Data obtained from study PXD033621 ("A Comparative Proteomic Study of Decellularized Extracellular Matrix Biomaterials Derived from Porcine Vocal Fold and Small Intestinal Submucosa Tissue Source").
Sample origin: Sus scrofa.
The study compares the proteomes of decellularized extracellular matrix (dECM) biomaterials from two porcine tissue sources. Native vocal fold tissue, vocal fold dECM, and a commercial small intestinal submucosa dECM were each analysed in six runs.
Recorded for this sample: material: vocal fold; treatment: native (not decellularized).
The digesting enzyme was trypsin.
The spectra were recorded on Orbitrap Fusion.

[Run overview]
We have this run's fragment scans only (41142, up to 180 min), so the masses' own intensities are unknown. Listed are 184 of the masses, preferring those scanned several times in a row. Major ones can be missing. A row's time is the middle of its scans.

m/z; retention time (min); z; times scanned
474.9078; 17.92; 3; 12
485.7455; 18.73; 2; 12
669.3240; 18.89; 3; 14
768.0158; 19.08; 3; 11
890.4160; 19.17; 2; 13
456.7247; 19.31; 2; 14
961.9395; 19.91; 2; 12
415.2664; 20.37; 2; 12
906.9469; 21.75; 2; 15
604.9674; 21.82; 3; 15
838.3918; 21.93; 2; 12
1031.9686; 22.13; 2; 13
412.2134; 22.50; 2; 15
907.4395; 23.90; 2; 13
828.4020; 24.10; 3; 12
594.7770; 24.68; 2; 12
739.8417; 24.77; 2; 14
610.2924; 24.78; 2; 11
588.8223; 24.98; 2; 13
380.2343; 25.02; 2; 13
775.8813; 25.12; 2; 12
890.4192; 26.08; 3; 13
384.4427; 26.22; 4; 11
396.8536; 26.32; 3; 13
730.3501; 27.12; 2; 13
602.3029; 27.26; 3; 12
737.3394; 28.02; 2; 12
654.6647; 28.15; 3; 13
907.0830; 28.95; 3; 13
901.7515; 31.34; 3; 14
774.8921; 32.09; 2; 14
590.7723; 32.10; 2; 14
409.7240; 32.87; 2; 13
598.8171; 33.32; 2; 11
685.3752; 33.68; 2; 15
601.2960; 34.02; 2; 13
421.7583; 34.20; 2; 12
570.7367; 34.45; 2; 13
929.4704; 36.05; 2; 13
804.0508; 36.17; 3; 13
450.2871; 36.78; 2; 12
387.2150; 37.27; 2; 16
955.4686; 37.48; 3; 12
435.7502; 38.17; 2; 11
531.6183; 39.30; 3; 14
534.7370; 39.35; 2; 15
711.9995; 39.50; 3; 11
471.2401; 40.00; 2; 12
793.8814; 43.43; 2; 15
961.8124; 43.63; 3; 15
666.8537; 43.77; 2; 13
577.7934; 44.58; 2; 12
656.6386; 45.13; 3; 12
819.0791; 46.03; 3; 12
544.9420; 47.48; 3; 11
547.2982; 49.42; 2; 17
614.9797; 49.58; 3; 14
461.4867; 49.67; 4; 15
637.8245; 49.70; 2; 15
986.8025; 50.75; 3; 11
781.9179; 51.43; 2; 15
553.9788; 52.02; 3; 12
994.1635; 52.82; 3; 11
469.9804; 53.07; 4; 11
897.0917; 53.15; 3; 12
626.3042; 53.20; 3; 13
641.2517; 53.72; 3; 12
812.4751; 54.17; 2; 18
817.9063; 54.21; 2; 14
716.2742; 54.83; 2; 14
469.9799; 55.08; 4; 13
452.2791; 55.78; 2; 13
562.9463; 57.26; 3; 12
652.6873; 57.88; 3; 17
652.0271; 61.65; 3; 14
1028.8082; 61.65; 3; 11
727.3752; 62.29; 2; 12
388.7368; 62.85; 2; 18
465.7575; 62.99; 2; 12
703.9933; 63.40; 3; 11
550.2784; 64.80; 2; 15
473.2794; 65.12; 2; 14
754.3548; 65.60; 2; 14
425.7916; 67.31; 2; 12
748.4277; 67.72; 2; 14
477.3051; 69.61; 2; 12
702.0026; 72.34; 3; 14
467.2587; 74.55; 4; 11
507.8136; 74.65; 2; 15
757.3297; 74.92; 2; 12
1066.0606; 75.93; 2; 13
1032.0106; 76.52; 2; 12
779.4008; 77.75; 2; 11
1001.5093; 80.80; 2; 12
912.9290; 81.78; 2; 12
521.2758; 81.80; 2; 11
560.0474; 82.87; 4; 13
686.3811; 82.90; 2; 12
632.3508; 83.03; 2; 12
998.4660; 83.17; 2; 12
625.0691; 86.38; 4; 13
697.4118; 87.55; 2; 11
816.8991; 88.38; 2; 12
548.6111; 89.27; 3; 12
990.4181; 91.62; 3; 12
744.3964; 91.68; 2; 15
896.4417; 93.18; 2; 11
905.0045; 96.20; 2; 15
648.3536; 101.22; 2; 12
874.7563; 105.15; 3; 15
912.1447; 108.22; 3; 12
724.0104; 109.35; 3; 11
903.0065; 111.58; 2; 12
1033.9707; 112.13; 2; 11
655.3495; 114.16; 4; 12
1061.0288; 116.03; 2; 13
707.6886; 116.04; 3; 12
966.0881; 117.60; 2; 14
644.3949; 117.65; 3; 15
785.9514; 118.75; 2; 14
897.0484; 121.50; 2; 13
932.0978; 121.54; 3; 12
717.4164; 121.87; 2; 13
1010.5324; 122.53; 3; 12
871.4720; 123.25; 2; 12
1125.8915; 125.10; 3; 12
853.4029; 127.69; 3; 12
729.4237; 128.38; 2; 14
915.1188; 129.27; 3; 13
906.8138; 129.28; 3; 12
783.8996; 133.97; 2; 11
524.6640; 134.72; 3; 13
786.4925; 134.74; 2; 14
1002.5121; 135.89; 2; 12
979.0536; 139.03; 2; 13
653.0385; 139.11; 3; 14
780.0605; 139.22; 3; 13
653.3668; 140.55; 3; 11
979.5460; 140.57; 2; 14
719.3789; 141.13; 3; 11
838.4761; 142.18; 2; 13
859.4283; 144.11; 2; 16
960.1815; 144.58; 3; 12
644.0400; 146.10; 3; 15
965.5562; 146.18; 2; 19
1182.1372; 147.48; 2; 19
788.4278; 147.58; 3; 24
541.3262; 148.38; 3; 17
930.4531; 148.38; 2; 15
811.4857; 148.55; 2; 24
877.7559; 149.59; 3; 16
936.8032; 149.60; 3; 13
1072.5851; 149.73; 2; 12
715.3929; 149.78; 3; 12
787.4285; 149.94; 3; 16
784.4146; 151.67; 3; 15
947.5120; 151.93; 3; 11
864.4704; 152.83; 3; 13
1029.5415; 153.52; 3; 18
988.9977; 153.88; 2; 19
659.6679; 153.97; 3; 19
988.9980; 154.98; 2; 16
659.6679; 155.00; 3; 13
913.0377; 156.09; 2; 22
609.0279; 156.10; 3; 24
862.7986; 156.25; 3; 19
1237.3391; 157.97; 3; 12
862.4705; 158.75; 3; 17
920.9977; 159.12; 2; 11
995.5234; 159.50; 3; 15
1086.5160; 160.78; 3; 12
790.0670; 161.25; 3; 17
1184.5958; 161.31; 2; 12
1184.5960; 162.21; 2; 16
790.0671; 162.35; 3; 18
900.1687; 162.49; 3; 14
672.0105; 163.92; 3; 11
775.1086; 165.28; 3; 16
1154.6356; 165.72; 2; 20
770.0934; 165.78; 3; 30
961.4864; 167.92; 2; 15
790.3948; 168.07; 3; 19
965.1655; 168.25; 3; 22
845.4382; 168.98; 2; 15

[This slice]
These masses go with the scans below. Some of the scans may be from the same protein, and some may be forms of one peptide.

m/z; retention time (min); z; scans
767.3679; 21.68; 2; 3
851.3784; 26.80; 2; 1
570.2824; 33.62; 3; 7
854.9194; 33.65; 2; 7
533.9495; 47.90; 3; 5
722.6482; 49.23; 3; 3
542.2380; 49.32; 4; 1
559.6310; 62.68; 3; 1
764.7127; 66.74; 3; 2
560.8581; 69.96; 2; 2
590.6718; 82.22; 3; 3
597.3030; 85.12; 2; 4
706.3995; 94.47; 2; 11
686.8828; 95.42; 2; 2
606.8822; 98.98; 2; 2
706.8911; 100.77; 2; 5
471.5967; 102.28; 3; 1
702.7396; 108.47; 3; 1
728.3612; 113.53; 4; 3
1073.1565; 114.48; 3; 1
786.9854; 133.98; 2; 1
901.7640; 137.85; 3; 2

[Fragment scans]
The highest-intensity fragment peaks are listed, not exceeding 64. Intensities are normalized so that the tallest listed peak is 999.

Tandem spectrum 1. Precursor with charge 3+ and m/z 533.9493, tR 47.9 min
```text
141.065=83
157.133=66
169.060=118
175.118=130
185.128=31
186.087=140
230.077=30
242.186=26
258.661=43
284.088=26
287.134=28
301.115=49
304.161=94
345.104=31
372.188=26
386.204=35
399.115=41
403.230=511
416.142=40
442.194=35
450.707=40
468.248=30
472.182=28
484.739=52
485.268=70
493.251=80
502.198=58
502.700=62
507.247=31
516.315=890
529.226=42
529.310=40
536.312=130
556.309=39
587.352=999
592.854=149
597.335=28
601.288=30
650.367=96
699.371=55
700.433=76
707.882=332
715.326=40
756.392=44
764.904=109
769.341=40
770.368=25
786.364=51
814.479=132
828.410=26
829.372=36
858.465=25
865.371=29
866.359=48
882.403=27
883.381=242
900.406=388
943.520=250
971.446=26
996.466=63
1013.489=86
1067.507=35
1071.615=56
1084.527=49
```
Shortlist: {"ANDDLKENIAIVER": "high"}
Peaks accounted for: 175.118 is y(1) +R | 304.161 is y(2) +E | 403.230 is y(3) +V | 516.315 is y(4) +I | 258.661 is y(4)(2+) | 587.352 is y(5) +A | 700.433 is y(6) +I | 814.479 is y(7) +N | 943.520 is y(8) +E | 1071.615 is y(9) +K | 536.312 is y(9)(2+) | 592.854 is y(10)(2+) +L | 650.367 is y(11)(2+) +D | 707.882 is y(12)(2+) +D | 764.904 is y(13)(2+) +N | 186.087 is b(2) +AN | 301.115 is b(3) +D | 416.142 is b(4) +D | 529.226 is b(5) +L | 786.364 is b(7) +KE | 900.406 is b(8) +N | 450.707 is b(8)(2+) | 1013.489 is b(9) +I | 507.247 is b(9)(2+) | 1084.527 is b(10) +A | 287.134 is y(2)-17 | 386.204 is y(3)-17 | 699.371 is y(12)-17(2+) | 756.392 is y(13)-17(2+) | 169.060 is b(2)-17 | 284.088 is b(3)-17 | 399.115 is b(4)-17 | 769.341 is b(7)-17 | 882.403 is b(8)-18 | 883.381 is b(8)-17 | 442.194 is b(8)-17(2+) | 996.466 is b(9)-17 | 1067.507 is b(10)-17 | 157.133 is int IA-28 | 185.128 is int IA | 230.077 is int ND | 242.186 is int LK | 345.104 is int NDD | 372.188 is int KEN | 485.268 is int LKEN

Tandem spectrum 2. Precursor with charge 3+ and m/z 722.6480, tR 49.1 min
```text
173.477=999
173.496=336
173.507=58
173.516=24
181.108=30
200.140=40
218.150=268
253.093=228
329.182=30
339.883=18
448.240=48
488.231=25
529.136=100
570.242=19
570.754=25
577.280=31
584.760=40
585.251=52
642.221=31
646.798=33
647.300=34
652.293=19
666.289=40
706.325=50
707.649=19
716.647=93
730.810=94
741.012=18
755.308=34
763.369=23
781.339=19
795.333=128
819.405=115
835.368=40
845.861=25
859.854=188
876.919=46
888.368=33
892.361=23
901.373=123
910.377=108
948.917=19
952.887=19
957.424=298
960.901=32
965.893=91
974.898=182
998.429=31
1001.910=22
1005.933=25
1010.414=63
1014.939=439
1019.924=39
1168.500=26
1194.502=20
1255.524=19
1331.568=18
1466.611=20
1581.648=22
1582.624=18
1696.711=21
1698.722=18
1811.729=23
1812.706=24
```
Shortlist: {"HDC(+58.01)DLLREQYEEETEAK": "high"}
Peaks accounted for: 218.150 is y(2) +AK | 448.240 is y(4) +TE | 577.280 is y(5) +E | 706.325 is y(6) +E | 835.368 is y(7) +E | 998.429 is y(8) +Y | 1255.524 is y(10) +EQ | 819.405 is y(13)(2+) +LLR | 876.919 is y(14)(2+) +D | 957.424 is y(15)(2+) +C(+58.01) | 1014.939 is y(16)(2+) +D | 253.093 is b(2) +HD | 529.136 is b(4) +C(+58.01)D | 642.221 is b(5) +L | 755.308 is b(6) +L | 1168.500 is b(9) +REQ | 584.760 is b(9)(2+) | 1331.568 is b(10) +Y | 666.289 is b(10)(2+) | 730.810 is b(11)(2+) +E | 795.333 is b(12)(2+) +E | 859.854 is b(13)(2+) +E | 910.377 is b(14)(2+) +T | 974.898 is b(15)(2+) +E | 1010.414 is b(16)(2+) +A | 200.140 is y(2)-18 | 329.182 is y(3)-18 | 948.917 is y(15)-17(2+) | 1005.933 is y(16)-18(2+) | 901.373 is b(14)-18(2+) | 965.893 is b(15)-18(2+) | 1001.910 is b(16)-17(2+) | 716.647 is precursor-18(3+)

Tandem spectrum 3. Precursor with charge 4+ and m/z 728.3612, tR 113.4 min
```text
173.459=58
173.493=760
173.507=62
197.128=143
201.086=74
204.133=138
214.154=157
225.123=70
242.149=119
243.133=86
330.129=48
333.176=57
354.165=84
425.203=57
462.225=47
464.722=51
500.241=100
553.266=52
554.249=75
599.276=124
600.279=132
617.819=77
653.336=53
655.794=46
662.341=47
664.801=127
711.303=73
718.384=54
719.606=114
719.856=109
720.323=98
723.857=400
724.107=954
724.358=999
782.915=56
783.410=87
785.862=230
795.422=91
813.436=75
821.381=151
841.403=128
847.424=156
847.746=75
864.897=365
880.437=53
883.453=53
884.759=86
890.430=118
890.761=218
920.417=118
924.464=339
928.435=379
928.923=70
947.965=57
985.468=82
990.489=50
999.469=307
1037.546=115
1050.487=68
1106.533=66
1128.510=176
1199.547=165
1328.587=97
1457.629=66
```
Shortlist: {"QLEAEKLELQSALEEAEASLEHEEGK": "high"}
Peaks accounted for: 204.133 is y(2) +GK | 333.176 is y(3) +E | 599.276 is y(5) +HE | 841.403 is y(7) +LE | 928.435 is y(8) +S | 464.722 is y(8)(2+) | 999.469 is y(9) +A | 500.241 is y(9)(2+) | 1128.510 is y(10) +E | 1199.547 is y(11) +A | 600.279 is y(11)(2+) | 1328.587 is y(12) +E | 664.801 is y(12)(2+) | 1457.629 is y(13) +E | 785.862 is y(14)(2+) +L | 821.381 is y(15)(2+) +A | 864.897 is y(16)(2+) +S | 928.923 is y(17)(2+) +Q | 985.468 is y(18)(2+) +L | 1106.533 is y(20)(2+) +LE | 847.424 is y(23)(3+) +AEK | 890.430 is y(24)(3+) +E | 242.149 is b(2) +QL | 655.794 is y(12)-18(2+) | 720.323 is y(13)-18(2+) | 920.417 is y(17)-17(2+) | 225.123 is b(2)-17 | 354.165 is b(3)-17 | 425.203 is b(4)-17 | 553.266 is b(5)-18 | 554.249 is b(5)-17 | 795.422 is b(7)-17 | 924.464 is b(8)-17 | 1037.546 is b(9)-17 | 662.341 is b(12)-17(2+) | 718.384 is b(13)-18(2+) | 782.915 is b(14)-18(2+) | 783.410 is b(14)-17(2+) | 883.453 is b(16)-17(2+) | 947.965 is b(17)-17(2+) | 214.154 is a(2) | 723.857 is precursor-18(4+) | 724.107 is precursor-17(4+) | 201.086 is int EA | 243.133 is int LE | 330.129 is int EAE | 724.358 is precursor-17(4+) isotope | 890.761 is y(24)(3+) isotope

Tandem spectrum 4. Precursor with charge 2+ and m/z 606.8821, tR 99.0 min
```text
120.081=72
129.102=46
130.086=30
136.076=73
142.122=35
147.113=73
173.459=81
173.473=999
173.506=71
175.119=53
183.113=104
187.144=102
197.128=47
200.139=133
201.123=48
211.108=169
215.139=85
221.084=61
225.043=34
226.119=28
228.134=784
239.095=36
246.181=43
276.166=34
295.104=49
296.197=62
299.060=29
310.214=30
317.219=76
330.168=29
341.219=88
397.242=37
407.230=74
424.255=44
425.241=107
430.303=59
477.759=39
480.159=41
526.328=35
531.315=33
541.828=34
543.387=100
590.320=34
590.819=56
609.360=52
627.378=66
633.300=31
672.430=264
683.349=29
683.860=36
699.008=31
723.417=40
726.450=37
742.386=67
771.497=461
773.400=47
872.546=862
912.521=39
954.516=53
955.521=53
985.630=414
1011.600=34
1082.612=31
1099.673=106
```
Shortlist: {"LNITVELLAVK": "high"}
Peaks accounted for: 147.113 is y(1) +K | 246.181 is y(2) +V | 317.219 is y(3) +A | 430.303 is y(4) +L | 543.387 is y(5) +L | 672.430 is y(6) +E | 771.497 is y(7) +V | 872.546 is y(8) +T | 985.630 is y(9) +I | 1099.673 is y(10) +N | 228.134 is b(2) +LN | 341.219 is b(3) +I | 129.102 is y(1)-18 | 130.086 is y(1)-17 | 541.828 is y(10)-17(2+) | 211.108 is b(2)-17 | 424.255 is b(4)-18 | 425.241 is b(4)-17 | 200.139 is a(2) | 183.113 is int TV-18 | 187.144 is int IT-28 | 197.128 is int IT-18 | 201.123 is int TV | 215.139 is int IT | 330.168 is int TVE

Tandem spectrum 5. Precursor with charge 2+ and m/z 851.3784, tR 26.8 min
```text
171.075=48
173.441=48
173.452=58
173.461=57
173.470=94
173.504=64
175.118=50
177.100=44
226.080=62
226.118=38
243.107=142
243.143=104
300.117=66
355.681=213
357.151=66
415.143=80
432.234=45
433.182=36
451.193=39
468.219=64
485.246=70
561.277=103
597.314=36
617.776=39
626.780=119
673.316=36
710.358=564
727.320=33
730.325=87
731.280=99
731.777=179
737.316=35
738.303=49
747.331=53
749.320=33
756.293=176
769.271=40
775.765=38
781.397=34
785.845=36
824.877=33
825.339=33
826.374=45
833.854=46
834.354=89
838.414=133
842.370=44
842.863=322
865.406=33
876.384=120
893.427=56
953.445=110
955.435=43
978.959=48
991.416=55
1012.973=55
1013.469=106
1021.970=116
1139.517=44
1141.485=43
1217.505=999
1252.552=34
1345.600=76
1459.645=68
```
Shortlist: {"NQNKPEDEADEWAR": "high"}
Peaks accounted for: 175.118 is y(1) +R | 432.234 is y(3) +WA | 561.277 is y(4) +E | 876.384 is y(7) +EAD | 991.416 is y(8) +D | 1217.505 is y(10) +PE | 1345.600 is y(11) +K | 1459.645 is y(12) +N | 730.325 is y(12)(2+) | 243.107 is b(2) +NQ | 357.151 is b(3) +N | 485.246 is b(4) +K | 826.374 is b(7) +PED | 1141.485 is b(10) +EAD | 785.845 is y(13)-17(2+) | 226.080 is b(2)-17 | 468.219 is b(4)-17 | 842.370 is precursor-18(2+) | 842.863 is precursor-17(2+) | 243.143 is int NK

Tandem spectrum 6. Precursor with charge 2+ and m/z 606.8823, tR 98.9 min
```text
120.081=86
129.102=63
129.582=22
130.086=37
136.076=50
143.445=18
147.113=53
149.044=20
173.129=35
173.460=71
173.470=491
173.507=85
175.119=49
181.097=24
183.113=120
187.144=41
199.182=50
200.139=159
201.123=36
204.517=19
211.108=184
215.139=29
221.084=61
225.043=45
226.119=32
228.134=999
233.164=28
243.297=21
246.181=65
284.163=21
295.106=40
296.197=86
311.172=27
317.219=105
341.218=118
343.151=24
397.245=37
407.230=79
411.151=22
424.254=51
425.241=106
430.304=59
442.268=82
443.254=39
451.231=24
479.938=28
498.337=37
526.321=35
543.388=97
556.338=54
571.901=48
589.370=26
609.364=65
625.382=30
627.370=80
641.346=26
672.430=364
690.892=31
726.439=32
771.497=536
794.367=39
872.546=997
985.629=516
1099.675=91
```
Same precursor as scan 4 and at about the same time. Recurring here: that scan's y(3), y(4), y(5), y(6), y(7), y(8), y(9) and y(10).
Shortlist: {"LNITVELLAVK": "high"}
Peaks accounted for: 147.113 is y(1) +K | 246.181 is y(2) +V | 317.219 is y(3) +A | 430.304 is y(4) +L | 543.388 is y(5) +L | 672.430 is y(6) +E | 771.497 is y(7) +V | 872.546 is y(8) +T | 985.629 is y(9) +I | 1099.675 is y(10) +N | 228.134 is b(2) +LN | 341.218 is b(3) +I | 442.268 is b(4) +T | 129.102 is y(1)-18 | 130.086 is y(1)-17 | 211.108 is b(2)-17 | 424.254 is b(4)-18 | 425.241 is b(4)-17 | 200.139 is a(2) | 173.129 is int TV-28 | 183.113 is int TV-18 | 187.144 is int IT-28 | 201.123 is int TV | 215.139 is int IT | 443.254 is int ITVE

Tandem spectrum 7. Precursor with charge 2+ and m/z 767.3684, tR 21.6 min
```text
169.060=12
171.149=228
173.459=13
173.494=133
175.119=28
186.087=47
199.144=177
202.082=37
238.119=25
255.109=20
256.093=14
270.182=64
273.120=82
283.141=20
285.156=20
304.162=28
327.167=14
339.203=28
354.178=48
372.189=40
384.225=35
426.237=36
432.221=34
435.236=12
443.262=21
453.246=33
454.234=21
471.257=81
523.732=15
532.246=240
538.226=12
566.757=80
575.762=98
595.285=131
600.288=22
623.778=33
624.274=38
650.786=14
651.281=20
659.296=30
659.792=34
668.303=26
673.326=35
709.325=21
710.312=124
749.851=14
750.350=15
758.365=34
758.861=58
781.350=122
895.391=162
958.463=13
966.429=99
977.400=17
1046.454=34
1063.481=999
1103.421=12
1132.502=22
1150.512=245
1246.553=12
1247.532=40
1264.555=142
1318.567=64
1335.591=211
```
Shortlist: {"VVANSPANADYQER": "high"}
Peaks accounted for: 175.119 is y(1) +R | 304.162 is y(2) +E | 432.221 is y(3) +Q | 595.285 is y(4) +Y | 710.312 is y(5) +D | 781.350 is y(6) +A | 895.391 is y(7) +N | 966.429 is y(8) +A | 1063.481 is y(9) +P | 532.246 is y(9)(2+) | 1150.512 is y(10) +S | 575.762 is y(10)(2+) | 1264.555 is y(11) +N | 1335.591 is y(12) +A | 668.303 is y(12)(2+) | 199.144 is b(2) +VV | 270.182 is b(3) +A | 384.225 is b(4) +N | 471.257 is b(5) +S | 1046.454 is y(9)-17 | 523.732 is y(9)-17(2+) | 1132.502 is y(10)-18 | 566.757 is y(10)-18(2+) | 1246.553 is y(11)-18 | 1247.532 is y(11)-17 | 623.778 is y(11)-18(2+) | 624.274 is y(11)-17(2+) | 1318.567 is y(12)-17 | 659.296 is y(12)-18(2+) | 659.792 is y(12)-17(2+) | 709.325 is y(13)-17(2+) | 453.246 is b(5)-18 | 454.234 is b(5)-17 | 171.149 is a(2) | 443.262 is a(5) | 758.365 is precursor-18(2+) | 758.861 is precursor-17(2+) | 186.087 is int AN | 202.082 is int NS | 255.109 is int ANS-18 | 273.120 is int ANS | 283.141 is int PAN | 285.156 is int VAN | 354.178 is int PANA | 372.189 is int VANS

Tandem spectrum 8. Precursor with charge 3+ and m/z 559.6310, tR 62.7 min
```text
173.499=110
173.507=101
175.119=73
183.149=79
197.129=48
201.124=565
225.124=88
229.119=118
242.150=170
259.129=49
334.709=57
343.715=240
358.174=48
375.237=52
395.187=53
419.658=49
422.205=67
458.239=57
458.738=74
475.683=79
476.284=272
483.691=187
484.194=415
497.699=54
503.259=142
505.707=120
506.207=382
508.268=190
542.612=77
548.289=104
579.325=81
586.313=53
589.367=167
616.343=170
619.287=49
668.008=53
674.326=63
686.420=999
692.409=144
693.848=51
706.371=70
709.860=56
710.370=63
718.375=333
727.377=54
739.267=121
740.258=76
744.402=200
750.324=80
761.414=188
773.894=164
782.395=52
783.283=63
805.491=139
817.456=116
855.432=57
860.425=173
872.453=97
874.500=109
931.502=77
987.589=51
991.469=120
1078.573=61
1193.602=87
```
Shortlist: {"LQGGKDFNMPLTISR": "high"}
Peaks accounted for: 175.119 is y(1) +R | 375.237 is y(3) +IS | 476.284 is y(4) +T | 589.367 is y(5) +L | 686.420 is y(6) +P | 343.715 is y(6)(2+) | 817.456 is y(7) +M | 931.502 is y(8) +N | 1078.573 is y(9) +F | 1193.602 is y(10) +D | 718.375 is y(13)(2+) +GGK | 782.395 is y(14)(2+) +Q | 242.150 is b(2) +LQ | 860.425 is b(8) | 991.469 is b(9) +M | 334.709 is y(6)-18(2+) | 709.860 is y(13)-17(2+) | 773.894 is y(14)-17(2+) | 225.124 is b(2)-17 | 422.205 is b(8)-17(2+) | 201.124 is int IS | 358.174 is int GGKD

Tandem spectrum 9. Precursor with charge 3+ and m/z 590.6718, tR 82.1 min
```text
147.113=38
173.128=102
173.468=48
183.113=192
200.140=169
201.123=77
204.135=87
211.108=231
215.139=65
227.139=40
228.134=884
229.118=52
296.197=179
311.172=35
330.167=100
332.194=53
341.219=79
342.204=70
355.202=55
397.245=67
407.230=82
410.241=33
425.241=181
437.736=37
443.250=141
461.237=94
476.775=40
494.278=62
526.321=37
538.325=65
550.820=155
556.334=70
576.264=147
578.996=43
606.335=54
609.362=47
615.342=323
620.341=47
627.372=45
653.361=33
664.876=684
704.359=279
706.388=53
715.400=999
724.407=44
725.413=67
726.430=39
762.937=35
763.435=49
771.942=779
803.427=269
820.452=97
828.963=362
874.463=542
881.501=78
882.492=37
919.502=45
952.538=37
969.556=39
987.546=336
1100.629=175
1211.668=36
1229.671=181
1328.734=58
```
Compared with scan 6, this peptide measures about 557.24 Da heavier. Recurring here: scan 6's b(2), b(3) and y(1). Moved by the same mass: that scan's y(2) to 803.427 (y(7) here), y(3) to 874.463 (y(8) here), y(4) to 987.546 (y(9) here), y(5) to 1100.629 (y(10) here), y(6) to 1229.671 (y(11) here).
Shortlist: {"LNITVELLAVKDEQGK": "high"}
Peaks accounted for: 147.113 is y(1) +K | 204.135 is y(2) +G | 332.194 is y(3) +Q | 461.237 is y(4) +E | 576.264 is y(5) +D | 704.359 is y(6) +K | 803.427 is y(7) +V | 874.463 is y(8) +A | 437.736 is y(8)(2+) | 987.546 is y(9) +L | 494.278 is y(9)(2+) | 1100.629 is y(10) +L | 550.820 is y(10)(2+) | 1229.671 is y(11) +E | 615.342 is y(11)(2+) | 1328.734 is y(12) +V | 664.876 is y(12)(2+) | 715.400 is y(13)(2+) +T | 771.942 is y(14)(2+) +I | 828.963 is y(15)(2+) +N | 228.134 is b(2) +LN | 341.219 is b(3) +I | 1211.668 is y(11)-18 | 606.335 is y(11)-18(2+) | 706.388 is y(13)-18(2+) | 762.937 is y(14)-18(2+) | 763.435 is y(14)-17(2+) | 820.452 is y(15)-17(2+) | 211.108 is b(2)-17 | 425.241 is b(4)-17 | 200.140 is a(2) | 173.128 is int TV-28 | 183.113 is int TV-18 | 201.123 is int TV | 215.139 is int IT | 229.118 is int VE | 330.167 is int TVE | 342.204 is int VEL | 443.250 is int ITVE

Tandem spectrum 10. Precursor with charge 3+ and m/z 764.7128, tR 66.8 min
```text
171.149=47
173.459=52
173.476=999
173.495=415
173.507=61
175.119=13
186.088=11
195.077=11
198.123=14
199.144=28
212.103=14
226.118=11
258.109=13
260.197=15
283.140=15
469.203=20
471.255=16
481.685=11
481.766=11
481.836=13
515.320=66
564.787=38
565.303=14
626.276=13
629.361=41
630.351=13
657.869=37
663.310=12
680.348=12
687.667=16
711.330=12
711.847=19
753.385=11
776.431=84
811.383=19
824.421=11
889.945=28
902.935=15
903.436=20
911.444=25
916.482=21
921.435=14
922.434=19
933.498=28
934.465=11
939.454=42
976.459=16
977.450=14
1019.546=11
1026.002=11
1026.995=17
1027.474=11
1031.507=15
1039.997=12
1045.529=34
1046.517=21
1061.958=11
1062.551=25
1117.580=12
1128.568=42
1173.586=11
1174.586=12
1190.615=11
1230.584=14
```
Relative to scan 7, the neutral mass is about 758.39 Da heavier. Shared peaks include scan 7's b(2) and b(5). Moved by the same mass, divided by the ion's charge: that scan's y(2) to 1062.551 (y(9) here), y(3) to 1190.615 (y(10) here), y(9)(2+) to 911.444 (y(16)(2+) here).
Shortlist: {"VVANSPANADYQER(+0.98)FNPSALK": "fairly high"}
Peaks accounted for: 260.197 is y(2) +LK | 515.320 is y(5) +PSA | 629.361 is y(6) +N | 776.431 is y(7) +F | 1062.551 is y(9) +ER(+0.98) | 1190.615 is y(10) +Q | 911.444 is y(16)(2+) | 199.144 is b(2) +VV | 471.255 is b(5) +ANS | 753.385 is b(8) +PAN | 824.421 is b(9) +A | 939.454 is b(10) +D | 1230.584 is b(12) +YQ | 916.482 is y(8)-17 | 1045.529 is y(9)-17 | 1173.586 is y(10)-17 | 902.935 is y(16)-17(2+) | 921.435 is b(10)-18 | 922.434 is b(10)-17 | 171.149 is a(2) | 283.140 is int PAN | 469.203 is int PANAD | 903.436 is y(16)-17(2+) isotope | 1174.586 is y(10)-17 isotope

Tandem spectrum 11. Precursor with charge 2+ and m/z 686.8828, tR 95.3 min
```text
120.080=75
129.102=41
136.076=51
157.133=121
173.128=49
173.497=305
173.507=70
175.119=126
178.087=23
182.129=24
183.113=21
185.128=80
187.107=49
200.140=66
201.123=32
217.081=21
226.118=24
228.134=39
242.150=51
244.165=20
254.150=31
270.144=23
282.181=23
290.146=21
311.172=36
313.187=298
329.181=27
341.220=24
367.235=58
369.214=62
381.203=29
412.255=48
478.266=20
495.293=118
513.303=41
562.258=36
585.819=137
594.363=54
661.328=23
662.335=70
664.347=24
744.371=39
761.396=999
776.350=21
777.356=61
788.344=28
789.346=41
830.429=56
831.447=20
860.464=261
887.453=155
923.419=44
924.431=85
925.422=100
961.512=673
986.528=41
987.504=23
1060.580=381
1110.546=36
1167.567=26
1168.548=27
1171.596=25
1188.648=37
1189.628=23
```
Shortlist: {"ALQVTVPNFLDR": "high"}
Peaks accounted for: 175.119 is y(1) +R | 290.146 is y(2) +D | 664.347 is y(5) +NFL | 761.396 is y(6) +P | 381.203 is y(6)(2+) | 860.464 is y(7) +V | 961.512 is y(8) +T | 1060.580 is y(9) +V | 1188.648 is y(10) +Q | 185.128 is b(2) +AL | 313.187 is b(3) +Q | 412.255 is b(4) +V | 513.303 is b(5) +T | 744.371 is y(6)-17 | 585.819 is y(10)-18(2+) | 495.293 is b(5)-18 | 594.363 is b(6)-18 | 157.133 is a(2) | 173.128 is int VT-28 | 183.113 is int VT-18 | 200.140 is int QV-28 | 201.123 is int VT | 228.134 is int QV | 242.150 is int LQ | 311.172 is int VPN | 329.181 is int QVT | 341.220 is int LQV | 120.080 is immonium F

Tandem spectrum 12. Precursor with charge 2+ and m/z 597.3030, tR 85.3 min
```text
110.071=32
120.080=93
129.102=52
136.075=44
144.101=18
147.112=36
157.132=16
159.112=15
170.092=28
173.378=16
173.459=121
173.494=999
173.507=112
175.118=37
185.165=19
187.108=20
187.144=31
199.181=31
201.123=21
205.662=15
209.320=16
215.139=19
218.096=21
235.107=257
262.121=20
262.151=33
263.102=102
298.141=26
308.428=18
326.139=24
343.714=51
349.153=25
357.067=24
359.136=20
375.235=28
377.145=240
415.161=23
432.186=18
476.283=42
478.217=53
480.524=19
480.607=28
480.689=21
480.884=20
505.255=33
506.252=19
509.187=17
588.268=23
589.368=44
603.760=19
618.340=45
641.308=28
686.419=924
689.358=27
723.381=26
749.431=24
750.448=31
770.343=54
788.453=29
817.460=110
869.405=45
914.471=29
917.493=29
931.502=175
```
Against scan 8, the neutral mass is about 483.28 Da lighter. Recurring here: that scan's y(1), y(3), y(4), y(5), y(6), y(6)(2+), y(7) and y(8). Shifted by that mass: that scan's b(8) to 377.145 (b(3) here).
Shortlist: {"DFNMPLTISR": "high"}
Peaks accounted for: 175.118 is y(1) +R | 262.151 is y(2) +S | 375.235 is y(3) +I | 476.283 is y(4) +T | 589.368 is y(5) +L | 686.419 is y(6) +P | 343.714 is y(6)(2+) | 817.460 is y(7) +M | 931.502 is y(8) +N | 263.102 is b(2) +DF | 377.145 is b(3) +N | 914.471 is y(8)-17 | 359.136 is b(3)-18 | 235.107 is a(2) | 349.153 is a(3) | 187.144 is int LT-28 | 201.123 is int IS | 215.139 is int LT | 262.121 is int FN | 120.080 is immonium F

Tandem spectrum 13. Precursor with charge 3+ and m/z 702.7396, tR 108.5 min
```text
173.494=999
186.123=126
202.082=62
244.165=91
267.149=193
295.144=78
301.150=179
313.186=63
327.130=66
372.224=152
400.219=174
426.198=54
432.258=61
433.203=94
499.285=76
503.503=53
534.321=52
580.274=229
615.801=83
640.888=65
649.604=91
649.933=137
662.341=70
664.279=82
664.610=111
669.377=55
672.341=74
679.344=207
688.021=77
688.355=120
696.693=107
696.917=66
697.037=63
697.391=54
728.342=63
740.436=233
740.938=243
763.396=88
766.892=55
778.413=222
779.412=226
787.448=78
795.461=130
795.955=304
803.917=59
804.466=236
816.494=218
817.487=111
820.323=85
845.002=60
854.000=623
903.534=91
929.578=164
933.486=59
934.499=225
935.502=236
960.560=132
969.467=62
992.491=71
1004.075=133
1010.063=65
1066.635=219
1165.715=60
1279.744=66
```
Shortlist: {"VSNVVQSLNVHLGTLIGLSR": "high"}
Peaks accounted for: 432.258 is y(4) | 816.494 is y(8) | 929.578 is y(9) +L | 1066.635 is y(10) +H | 1165.715 is y(11) +V | 1279.744 is y(12) +N | 696.917 is y(13)(2+) +L | 740.436 is y(14)(2+) +S | 804.466 is y(15)(2+) +Q | 854.000 is y(16)(2+) +V | 903.534 is y(17)(2+) +V | 960.560 is y(18)(2+) +N | 1004.075 is y(19)(2+) +S | 301.150 is b(3) +VSN | 400.219 is b(4) +V | 499.285 is b(5) +V | 795.461 is y(15)-18(2+) | 795.955 is y(15)-17(2+) | 845.002 is y(16)-18(2+) | 372.224 is a(4) | 313.186 is int NVV | 740.938 is y(14)(2+) isotope
Further peaks fit a co-eluting peptide: GMSLNLEPDNVGVVVFGNDK [z=3] - 433.203 is y(4) | 580.274 is y(5) | 679.344 is y(6) | 778.413 is y(7) | 934.499 is y(9)

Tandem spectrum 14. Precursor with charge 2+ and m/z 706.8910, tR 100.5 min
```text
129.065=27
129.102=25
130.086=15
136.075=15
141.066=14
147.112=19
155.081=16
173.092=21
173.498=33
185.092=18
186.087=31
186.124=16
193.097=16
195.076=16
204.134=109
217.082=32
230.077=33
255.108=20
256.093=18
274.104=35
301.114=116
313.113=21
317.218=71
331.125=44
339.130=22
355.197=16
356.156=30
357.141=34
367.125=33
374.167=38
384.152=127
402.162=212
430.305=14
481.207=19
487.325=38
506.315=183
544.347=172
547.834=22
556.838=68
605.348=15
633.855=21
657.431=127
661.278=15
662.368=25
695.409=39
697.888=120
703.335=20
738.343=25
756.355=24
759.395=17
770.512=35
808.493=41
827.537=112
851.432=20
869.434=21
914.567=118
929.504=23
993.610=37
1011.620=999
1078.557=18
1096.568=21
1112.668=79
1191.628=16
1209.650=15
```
Shortlist: {"AGGN(+0.98)TPSGLLGGLLGK": "high"}
Peaks accounted for: 147.112 is y(1) +K | 204.134 is y(2) +G | 317.218 is y(3) +L | 430.305 is y(4) +L | 487.325 is y(5) +G | 544.347 is y(6) +G | 657.431 is y(7) +L | 770.512 is y(8) +L | 827.537 is y(9) +G | 914.567 is y(10) +S | 1011.620 is y(11) +P | 506.315 is y(11)(2+) | 1112.668 is y(12) +T | 556.838 is y(12)(2+) | 129.065 is b(2) +AG | 186.087 is b(3) +G | 301.114 is b(4) +N(+0.98) | 402.162 is b(5) +T | 756.355 is b(9) | 869.434 is b(10) +L | 1096.568 is b(13) +GGL | 1209.650 is b(14) +L | 129.102 is y(1)-18 | 130.086 is y(1)-17 | 186.124 is y(2)-18 | 993.610 is y(11)-18 | 547.834 is y(12)-18(2+) | 605.348 is y(13)-18(2+) | 633.855 is y(14)-18(2+) | 662.368 is y(15)-18(2+) | 384.152 is b(5)-18 | 481.207 is b(6)-18 | 738.343 is b(9)-18 | 851.432 is b(10)-18 | 1078.557 is b(13)-18 | 1191.628 is b(14)-18 | 374.167 is a(5) | 697.888 is precursor-18(2+) | 185.092 is int PS | 217.082 is int N(+0.98)T | 230.077 is int GGN(+0.98) | 256.093 is int GN(+0.98)T-18 | 274.104 is int GN(+0.98)T | 331.125 is int GGN(+0.98)T | 355.197 is int PSGL

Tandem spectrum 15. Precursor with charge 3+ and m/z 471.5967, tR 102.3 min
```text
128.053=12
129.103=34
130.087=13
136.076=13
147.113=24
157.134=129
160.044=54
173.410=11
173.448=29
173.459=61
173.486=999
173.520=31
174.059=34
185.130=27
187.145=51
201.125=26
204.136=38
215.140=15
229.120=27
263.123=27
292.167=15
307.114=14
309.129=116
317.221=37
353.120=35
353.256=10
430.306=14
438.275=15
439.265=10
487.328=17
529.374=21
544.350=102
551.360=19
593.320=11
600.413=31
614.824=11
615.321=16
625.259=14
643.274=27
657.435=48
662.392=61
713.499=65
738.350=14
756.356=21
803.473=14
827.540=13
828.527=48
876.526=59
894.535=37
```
Same neutral mass as scan 14, in a different charge state, but 2 min later. The peaks in common include that scan's y(1), y(2), y(3), y(4), y(5), y(6), y(7) and y(9).
Shortlist: {"AGGN(+0.98)TPSGLLGGLLGK": "medium"}
Peaks accounted for: 147.113 is y(1) +K | 204.136 is y(2) +G | 317.221 is y(3) +L | 430.306 is y(4) +L | 487.328 is y(5) +G | 544.350 is y(6) +G | 657.435 is y(7) +L | 827.540 is y(9) +GL | 643.274 is b(8) | 756.356 is b(9) +L | 129.103 is y(1)-18 | 130.087 is y(1)-17 | 625.259 is b(8)-18 | 738.350 is b(9)-18

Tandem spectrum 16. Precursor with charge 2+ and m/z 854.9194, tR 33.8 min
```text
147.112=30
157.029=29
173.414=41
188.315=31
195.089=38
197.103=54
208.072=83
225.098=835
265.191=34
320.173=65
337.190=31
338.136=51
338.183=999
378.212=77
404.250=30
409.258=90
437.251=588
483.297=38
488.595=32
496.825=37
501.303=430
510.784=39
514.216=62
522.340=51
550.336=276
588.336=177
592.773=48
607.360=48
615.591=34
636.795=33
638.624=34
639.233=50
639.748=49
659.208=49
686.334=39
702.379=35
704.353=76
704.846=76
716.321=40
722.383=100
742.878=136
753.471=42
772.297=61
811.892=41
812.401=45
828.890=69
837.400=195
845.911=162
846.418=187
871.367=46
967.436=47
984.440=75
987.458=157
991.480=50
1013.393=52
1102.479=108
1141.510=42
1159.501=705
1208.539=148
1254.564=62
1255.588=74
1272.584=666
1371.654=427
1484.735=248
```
Shortlist: {"SHLVLGDC(+58.01)THSPGSLK": "high"}
Peaks accounted for: 147.112 is y(1) +K | 404.250 is y(4) +GSL | 501.303 is y(5) +P | 588.336 is y(6) +S | 987.458 is y(9) +C(+58.01)TH | 1102.479 is y(10) +D | 1159.501 is y(11) +G | 1272.584 is y(12) +L | 636.795 is y(12)(2+) | 1371.654 is y(13) +V | 686.334 is y(13)(2+) | 1484.735 is y(14) +L | 742.878 is y(14)(2+) | 225.098 is b(2) +SH | 338.183 is b(3) +L | 437.251 is b(4) +V | 550.336 is b(5) +L | 607.360 is b(6) +G | 722.383 is b(7) +D | 984.440 is b(9) +C(+58.01)T | 1208.539 is b(11) +HS | 483.297 is y(5)-18 | 1141.510 is y(11)-18 | 1254.564 is y(12)-18 | 320.173 is b(3)-18 | 716.321 is b(14)-18(2+) | 197.103 is a(2) | 409.258 is a(4) | 522.340 is a(5) | 845.911 is precursor-18(2+) | 846.418 is precursor-17(2+)

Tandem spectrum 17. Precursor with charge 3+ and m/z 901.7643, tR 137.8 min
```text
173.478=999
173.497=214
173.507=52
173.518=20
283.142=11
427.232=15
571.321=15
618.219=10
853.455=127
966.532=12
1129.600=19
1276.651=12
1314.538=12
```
Shortlist: {"C(+58.01)LGN(+0.98)GNPPPEEFLFYLPGQPEGIR": "medium", "C(+58.01)LGNGN(+0.98)PPPEEFLFYLPGQPEGIR": "very low"}
Peaks accounted for under the best match: 571.321 is y(5) | 853.455 is y(8) +PGQ | 427.232 is y(8)(2+) | 966.532 is y(9) +L | 1129.600 is y(10) +Y | 1276.651 is y(11) +F | 618.219 is b(6) | 1314.538 is b(12)

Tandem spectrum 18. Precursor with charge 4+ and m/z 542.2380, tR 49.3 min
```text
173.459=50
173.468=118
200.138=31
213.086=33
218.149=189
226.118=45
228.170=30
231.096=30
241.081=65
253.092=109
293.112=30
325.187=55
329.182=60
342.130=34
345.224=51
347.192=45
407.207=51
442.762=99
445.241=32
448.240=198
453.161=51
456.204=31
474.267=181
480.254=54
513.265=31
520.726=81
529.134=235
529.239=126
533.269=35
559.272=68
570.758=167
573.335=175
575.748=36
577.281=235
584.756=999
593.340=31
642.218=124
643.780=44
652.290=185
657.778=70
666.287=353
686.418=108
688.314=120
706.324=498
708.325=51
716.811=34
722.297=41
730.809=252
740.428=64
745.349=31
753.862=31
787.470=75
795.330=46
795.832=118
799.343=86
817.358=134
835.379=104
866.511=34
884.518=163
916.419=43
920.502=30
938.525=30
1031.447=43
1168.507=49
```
The same neutral mass as scan 2, in a different charge state and at about the same time. Recurring here: scan 2's b(9)(2+), b(10)(2+), b(11)(2+), b(12)(2+), y(2), y(4), y(5) and y(6).
Shortlist: {"HDC(+58.01)DLLREQYEEETEAK": "high"}
Peaks accounted for: 218.149 is y(2) +AK | 347.192 is y(3) +E | 448.240 is y(4) +T | 577.281 is y(5) +E | 706.324 is y(6) +E | 253.092 is b(2) +HD | 529.134 is b(4) +C(+58.01)D | 642.218 is b(5) +L | 456.204 is b(7)(2+) +LR | 520.726 is b(8)(2+) +E | 1168.507 is b(9) +Q | 584.756 is b(9)(2+) | 666.287 is b(10)(2+) +Y | 730.809 is b(11)(2+) +E | 795.330 is b(12)(2+) +E | 200.138 is y(2)-18 | 329.182 is y(3)-18 | 559.272 is y(5)-18 | 688.314 is y(6)-18 | 817.358 is y(7)-18 | 753.862 is y(12)-18(2+) | 575.748 is b(9)-18(2+) | 657.778 is b(10)-17(2+) | 722.297 is b(11)-17(2+) | 213.086 is int ET-18 | 231.096 is int ET | 293.112 is int YE
Further peaks fit a co-eluting peptide: KVPQVSTPTLVEVAR [z=3] - 228.170 is b(2) | 345.224 is y(3) | 474.267 is y(4) | 573.335 is y(5) | 686.418 is y(6) | 740.428 is b(7) | 787.470 is y(7) | 884.518 is y(8) | 938.525 is b(9)

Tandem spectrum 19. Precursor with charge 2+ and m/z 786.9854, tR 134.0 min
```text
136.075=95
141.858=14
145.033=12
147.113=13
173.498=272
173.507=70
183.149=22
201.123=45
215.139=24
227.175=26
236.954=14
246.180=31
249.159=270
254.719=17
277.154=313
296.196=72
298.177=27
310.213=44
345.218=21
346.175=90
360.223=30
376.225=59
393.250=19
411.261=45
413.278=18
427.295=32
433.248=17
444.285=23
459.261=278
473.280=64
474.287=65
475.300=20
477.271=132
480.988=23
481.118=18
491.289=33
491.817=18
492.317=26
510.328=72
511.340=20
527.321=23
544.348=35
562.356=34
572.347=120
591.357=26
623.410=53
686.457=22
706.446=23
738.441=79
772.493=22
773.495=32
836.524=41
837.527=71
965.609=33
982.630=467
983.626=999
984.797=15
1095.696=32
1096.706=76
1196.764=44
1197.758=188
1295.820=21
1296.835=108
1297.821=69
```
Shortlist: {"LYVTIPLSLVLN(+0.98)VK": "medium"}
Peaks accounted for: 147.113 is y(1) +K | 246.180 is y(2) +V | 474.287 is y(4) +LN(+0.98) | 686.457 is y(6) +LV | 773.495 is y(7) +S | 983.626 is y(9) +PL | 492.317 is y(9)(2+) | 1096.706 is y(10) +I | 1197.758 is y(11) +T | 1296.835 is y(12) +V | 277.154 is b(2) +LY | 376.225 is b(3) +V | 477.271 is b(4) +T | 965.609 is y(9)-18 | 459.261 is b(4)-18 | 572.347 is b(5)-18 | 249.159 is a(2) | 201.123 is int VT | 215.139 is int TI | 298.177 is int PLS | 411.261 is int VTIP | 413.278 is int LSLV | 510.328 is int PLSLV | 136.075 is immonium Y

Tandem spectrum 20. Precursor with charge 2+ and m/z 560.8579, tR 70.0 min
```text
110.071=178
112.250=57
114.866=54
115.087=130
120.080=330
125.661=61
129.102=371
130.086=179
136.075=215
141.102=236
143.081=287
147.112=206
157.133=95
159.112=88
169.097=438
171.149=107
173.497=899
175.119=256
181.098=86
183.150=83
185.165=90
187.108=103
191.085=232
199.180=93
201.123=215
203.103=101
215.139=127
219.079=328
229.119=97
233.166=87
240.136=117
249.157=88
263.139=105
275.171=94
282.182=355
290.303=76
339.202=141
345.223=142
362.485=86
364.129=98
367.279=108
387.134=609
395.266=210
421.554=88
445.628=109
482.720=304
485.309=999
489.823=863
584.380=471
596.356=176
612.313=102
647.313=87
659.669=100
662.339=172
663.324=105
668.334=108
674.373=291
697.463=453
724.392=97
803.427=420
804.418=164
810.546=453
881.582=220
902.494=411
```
Shortlist: {"AAPALLVPLQK": "high"}
Peaks accounted for: 147.112 is y(1) +K | 275.171 is y(2) +Q | 485.309 is y(4) +PL | 584.380 is y(5) +V | 697.463 is y(6) +L | 810.546 is y(7) +L | 881.582 is y(8) +A | 489.823 is y(9)(2+) +P | 143.081 is b(2) +AA | 240.136 is b(3) +P | 129.102 is y(1)-18 | 130.086 is y(1)-17 | 115.087 is a(2) | 282.182 is int PAL | 339.202 is int PLQ | 395.266 is int PALL

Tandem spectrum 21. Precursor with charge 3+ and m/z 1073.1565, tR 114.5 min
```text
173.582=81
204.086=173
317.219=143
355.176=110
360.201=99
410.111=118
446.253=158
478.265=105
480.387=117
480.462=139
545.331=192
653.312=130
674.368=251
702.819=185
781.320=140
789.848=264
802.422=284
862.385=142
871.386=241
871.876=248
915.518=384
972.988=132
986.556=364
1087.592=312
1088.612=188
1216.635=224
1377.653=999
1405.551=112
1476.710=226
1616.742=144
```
Shortlist: {"SSPSFSSLHYQDAGNYVC(+58.01)ETALQEVEGLK": "fairly high"}
Peaks accounted for: 317.219 is y(3) +GLK | 446.253 is y(4) +E | 545.331 is y(5) +V | 674.368 is y(6) +E | 802.422 is y(7) +Q | 915.518 is y(8) +L | 986.556 is y(9) +A | 1087.592 is y(10) +T | 1216.635 is y(11) +E | 1377.653 is y(12) +C(+58.01) | 1476.710 is y(13) +V | 789.848 is b(15)(2+) | 871.386 is b(16)(2+) +Y | 781.320 is b(15)-17(2+) | 862.385 is b(16)-18(2+)

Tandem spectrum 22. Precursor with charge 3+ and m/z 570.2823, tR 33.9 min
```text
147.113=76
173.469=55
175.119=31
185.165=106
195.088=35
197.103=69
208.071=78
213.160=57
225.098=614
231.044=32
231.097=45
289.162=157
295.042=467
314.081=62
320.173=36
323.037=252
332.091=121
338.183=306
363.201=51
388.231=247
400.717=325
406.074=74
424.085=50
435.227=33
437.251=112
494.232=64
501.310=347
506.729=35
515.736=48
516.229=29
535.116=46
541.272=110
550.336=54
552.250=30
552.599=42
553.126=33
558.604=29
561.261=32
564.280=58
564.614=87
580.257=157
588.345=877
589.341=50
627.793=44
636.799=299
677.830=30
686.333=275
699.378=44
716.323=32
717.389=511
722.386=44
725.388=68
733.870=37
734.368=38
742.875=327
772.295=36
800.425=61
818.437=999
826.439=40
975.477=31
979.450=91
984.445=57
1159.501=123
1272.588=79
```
Same neutral mass as scan 16, at another charge and at about the same time. Recurring here: that scan's b(9), y(1), y(5), y(11), y(12), y(12)(2+), y(13)(2+) and y(14)(2+).
Shortlist: {"SHLVLGDC(+58.01)THSPGSLK": "high"}
Peaks accounted for: 147.113 is y(1) +K | 501.310 is y(5) | 725.388 is y(7) +HS | 363.201 is y(7)(2+) | 826.439 is y(8) +T | 494.232 is y(9)(2+) +C(+58.01) | 1159.501 is y(11) +GD | 580.257 is y(11)(2+) | 1272.588 is y(12) +L | 636.799 is y(12)(2+) | 686.333 is y(13)(2+) +V | 742.875 is y(14)(2+) +L | 541.272 is y(15)(3+) +H | 225.098 is b(2) +SH | 338.183 is b(3) +L | 437.251 is b(4) +V | 550.336 is b(5) +L | 722.386 is b(7) +GD | 984.445 is b(9) +C(+58.01)T | 561.261 is b(10)(2+) +H | 627.793 is y(12)-18(2+) | 733.870 is y(14)-18(2+) | 734.368 is y(14)-17(2+) | 320.173 is b(3)-18 | 589.341 is b(6)-18 | 552.250 is b(10)-18(2+) | 716.323 is b(14)-18(2+) | 197.103 is a(2) | 564.280 is precursor-18(3+) | 564.614 is precursor-17(3+) | 185.165 is int LV-28 | 213.160 is int LV
Further peaks fit a co-eluting peptide: C(+58.01)C(+58.01)TESLVNR [z=2] - 175.119 is y(1) | 289.162 is y(2) | 323.037 is b(2) | 388.231 is y(3) | 424.085 is b(3) | 553.126 is b(4) | 588.345 is y(5) | 717.389 is y(6) | 818.437 is y(7) | 979.450 is y(8)

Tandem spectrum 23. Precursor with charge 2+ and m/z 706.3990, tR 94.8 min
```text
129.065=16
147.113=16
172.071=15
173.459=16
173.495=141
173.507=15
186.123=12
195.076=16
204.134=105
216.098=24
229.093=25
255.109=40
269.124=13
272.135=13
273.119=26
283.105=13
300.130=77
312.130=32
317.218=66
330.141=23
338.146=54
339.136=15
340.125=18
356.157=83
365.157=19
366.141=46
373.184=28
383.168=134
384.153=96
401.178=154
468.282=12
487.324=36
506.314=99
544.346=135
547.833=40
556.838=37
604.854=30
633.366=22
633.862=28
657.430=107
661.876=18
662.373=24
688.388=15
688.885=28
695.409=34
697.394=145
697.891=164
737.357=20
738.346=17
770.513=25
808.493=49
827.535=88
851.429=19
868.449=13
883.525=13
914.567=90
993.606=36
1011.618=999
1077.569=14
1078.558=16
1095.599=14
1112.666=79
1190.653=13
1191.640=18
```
Compared with scan 14, the neutral mass is about 0.98 Da lighter. Recurring here: scan 14's y(7), y(8), y(9), y(10), y(11), y(11)(2+), y(12) and y(12)(2+). Shifted by that mass: that scan's b(4) to 300.130, b(5) to 401.178, b(10) to 868.449.
Shortlist: {"AGGNTPSGLLGGLLGK": "high"}
Peaks accounted for: 147.113 is y(1) +K | 204.134 is y(2) +G | 317.218 is y(3) +L | 487.324 is y(5) +GL | 544.346 is y(6) +G | 657.430 is y(7) +L | 770.513 is y(8) +L | 827.535 is y(9) +G | 914.567 is y(10) +S | 1011.618 is y(11) +P | 506.314 is y(11)(2+) | 1112.666 is y(12) +T | 556.838 is y(12)(2+) | 129.065 is b(2) +AG | 300.130 is b(4) +GN | 401.178 is b(5) +T | 868.449 is b(10) | 186.123 is y(2)-18 | 993.606 is y(11)-18 | 547.833 is y(12)-18(2+) | 604.854 is y(13)-18(2+) | 633.366 is y(14)-18(2+) | 633.862 is y(14)-17(2+) | 661.876 is y(15)-18(2+) | 662.373 is y(15)-17(2+) | 283.105 is b(4)-17 | 383.168 is b(5)-18 | 384.153 is b(5)-17 | 737.357 is b(9)-18 | 738.346 is b(9)-17 | 851.429 is b(10)-17 | 1077.569 is b(13)-18 | 1078.558 is b(13)-17 | 1190.653 is b(14)-18 | 1191.640 is b(14)-17 | 272.135 is a(4) | 373.184 is a(5) | 697.394 is precursor-18(2+) | 697.891 is precursor-17(2+) | 172.071 is int GN | 216.098 is int NT | 229.093 is int GGN | 255.109 is int GNT-18 | 273.119 is int GNT | 330.141 is int GGNT | 468.282 is int PSGLL

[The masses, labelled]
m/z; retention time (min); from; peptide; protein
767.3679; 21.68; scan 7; VVANSPANADYQER; LIM domain binding 3 (A0A8D2C6K9)
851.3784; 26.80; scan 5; NQNKPEDEADEWAR; LIM domain binding 3 (A0A8D2C6K9)
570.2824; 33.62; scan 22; SHLVLGDC(+58.01)THSPGSLK; BPIFA1
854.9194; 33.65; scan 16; SHLVLGDC(+58.01)THSPGSLK; BPIFA1
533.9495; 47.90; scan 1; ANDDLKENIAIVER; MYH7
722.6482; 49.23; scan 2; HDC(+58.01)DLLREQYEEETEAK; MYH7
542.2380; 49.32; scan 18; HDC(+58.01)DLLREQYEEETEAK; MYH7
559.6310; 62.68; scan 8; LQGGKDFNMPLTISR; LIM domain binding 3 (A0A8D2C6K9)
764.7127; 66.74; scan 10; VVANSPANADYQER(+0.98)FNPSALK; LIM domain binding 3 (A0A8D2C6K9)
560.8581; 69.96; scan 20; AAPALLVPLQK; BPIFB2
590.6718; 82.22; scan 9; LNITVELLAVKDEQGK; BPIFA1
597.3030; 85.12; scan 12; DFNMPLTISR; LIM domain binding 3 (A0A8D2C6K9)
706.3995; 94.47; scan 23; AGGNTPSGLLGGLLGK; BPIFA1
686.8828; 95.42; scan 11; ALQVTVPNFLDR; BPIFB2
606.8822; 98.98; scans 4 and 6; LNITVELLAVK; BPIFA1
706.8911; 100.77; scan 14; AGGN(+0.98)TPSGLLGGLLGK; BPIFA1
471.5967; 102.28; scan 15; AGGN(+0.98)TPSGLLGGLLGK (uncertain); BPIFA1, if the peptide is right
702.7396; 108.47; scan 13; VSNVVQSLNVHLGTLIGLSR; BPIFB2
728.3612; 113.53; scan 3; QLEAEKLELQSALEEAEASLEHEEGK; MYH7
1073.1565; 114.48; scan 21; SSPSFSSLHYQDAGNYVC(+58.01)ETALQEVEGLK; ALCAM
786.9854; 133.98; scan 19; LYVTIPLSLVLN(+0.98)VK (uncertain); BPIFA1, if the peptide is right
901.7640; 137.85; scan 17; C(+58.01)LGN(+0.98)GNPPPEEFLFYLPGQPEGIR (site uncertain); ALCAM

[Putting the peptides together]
- Scans 1, 2, 3 and 18: 3 peptides of Myosin-7 (MYH7, P79293). These scans cover residues 1338-1354, 1532-1557 and 1663-1676 of its 1935 residues.
- Scans 4, 6, 9, 14, 16, 22 and 23: 4 peptides of BPI fold-containing family A member 1 (BPIFA1, Q5XW65). These scans cover residues 73-88 and 150-181 of its 249 residues. Scans 15 and 19 may belong here too.
- Scans 5, 7, 8, 10 and 12: 5 peptides of LIM domain binding 3 (A0A8D2C6K9). These scans cover residues 17-31, 108-128 and 210-223 of its 673 residues.
- Scans 11, 13 and 20: 3 peptides of BPI fold containing family B member 2 (BPIFB2, A0A5G2RIT7). These scans cover residues 48-59, 153-163 and 177-196 of its 499 residues.
- Scans 17 and 21: 2 peptides of CD166 antigen (ALCAM, A0A8D0XIX9). These scans cover residues 270-293 and 375-403 of its 619 residues.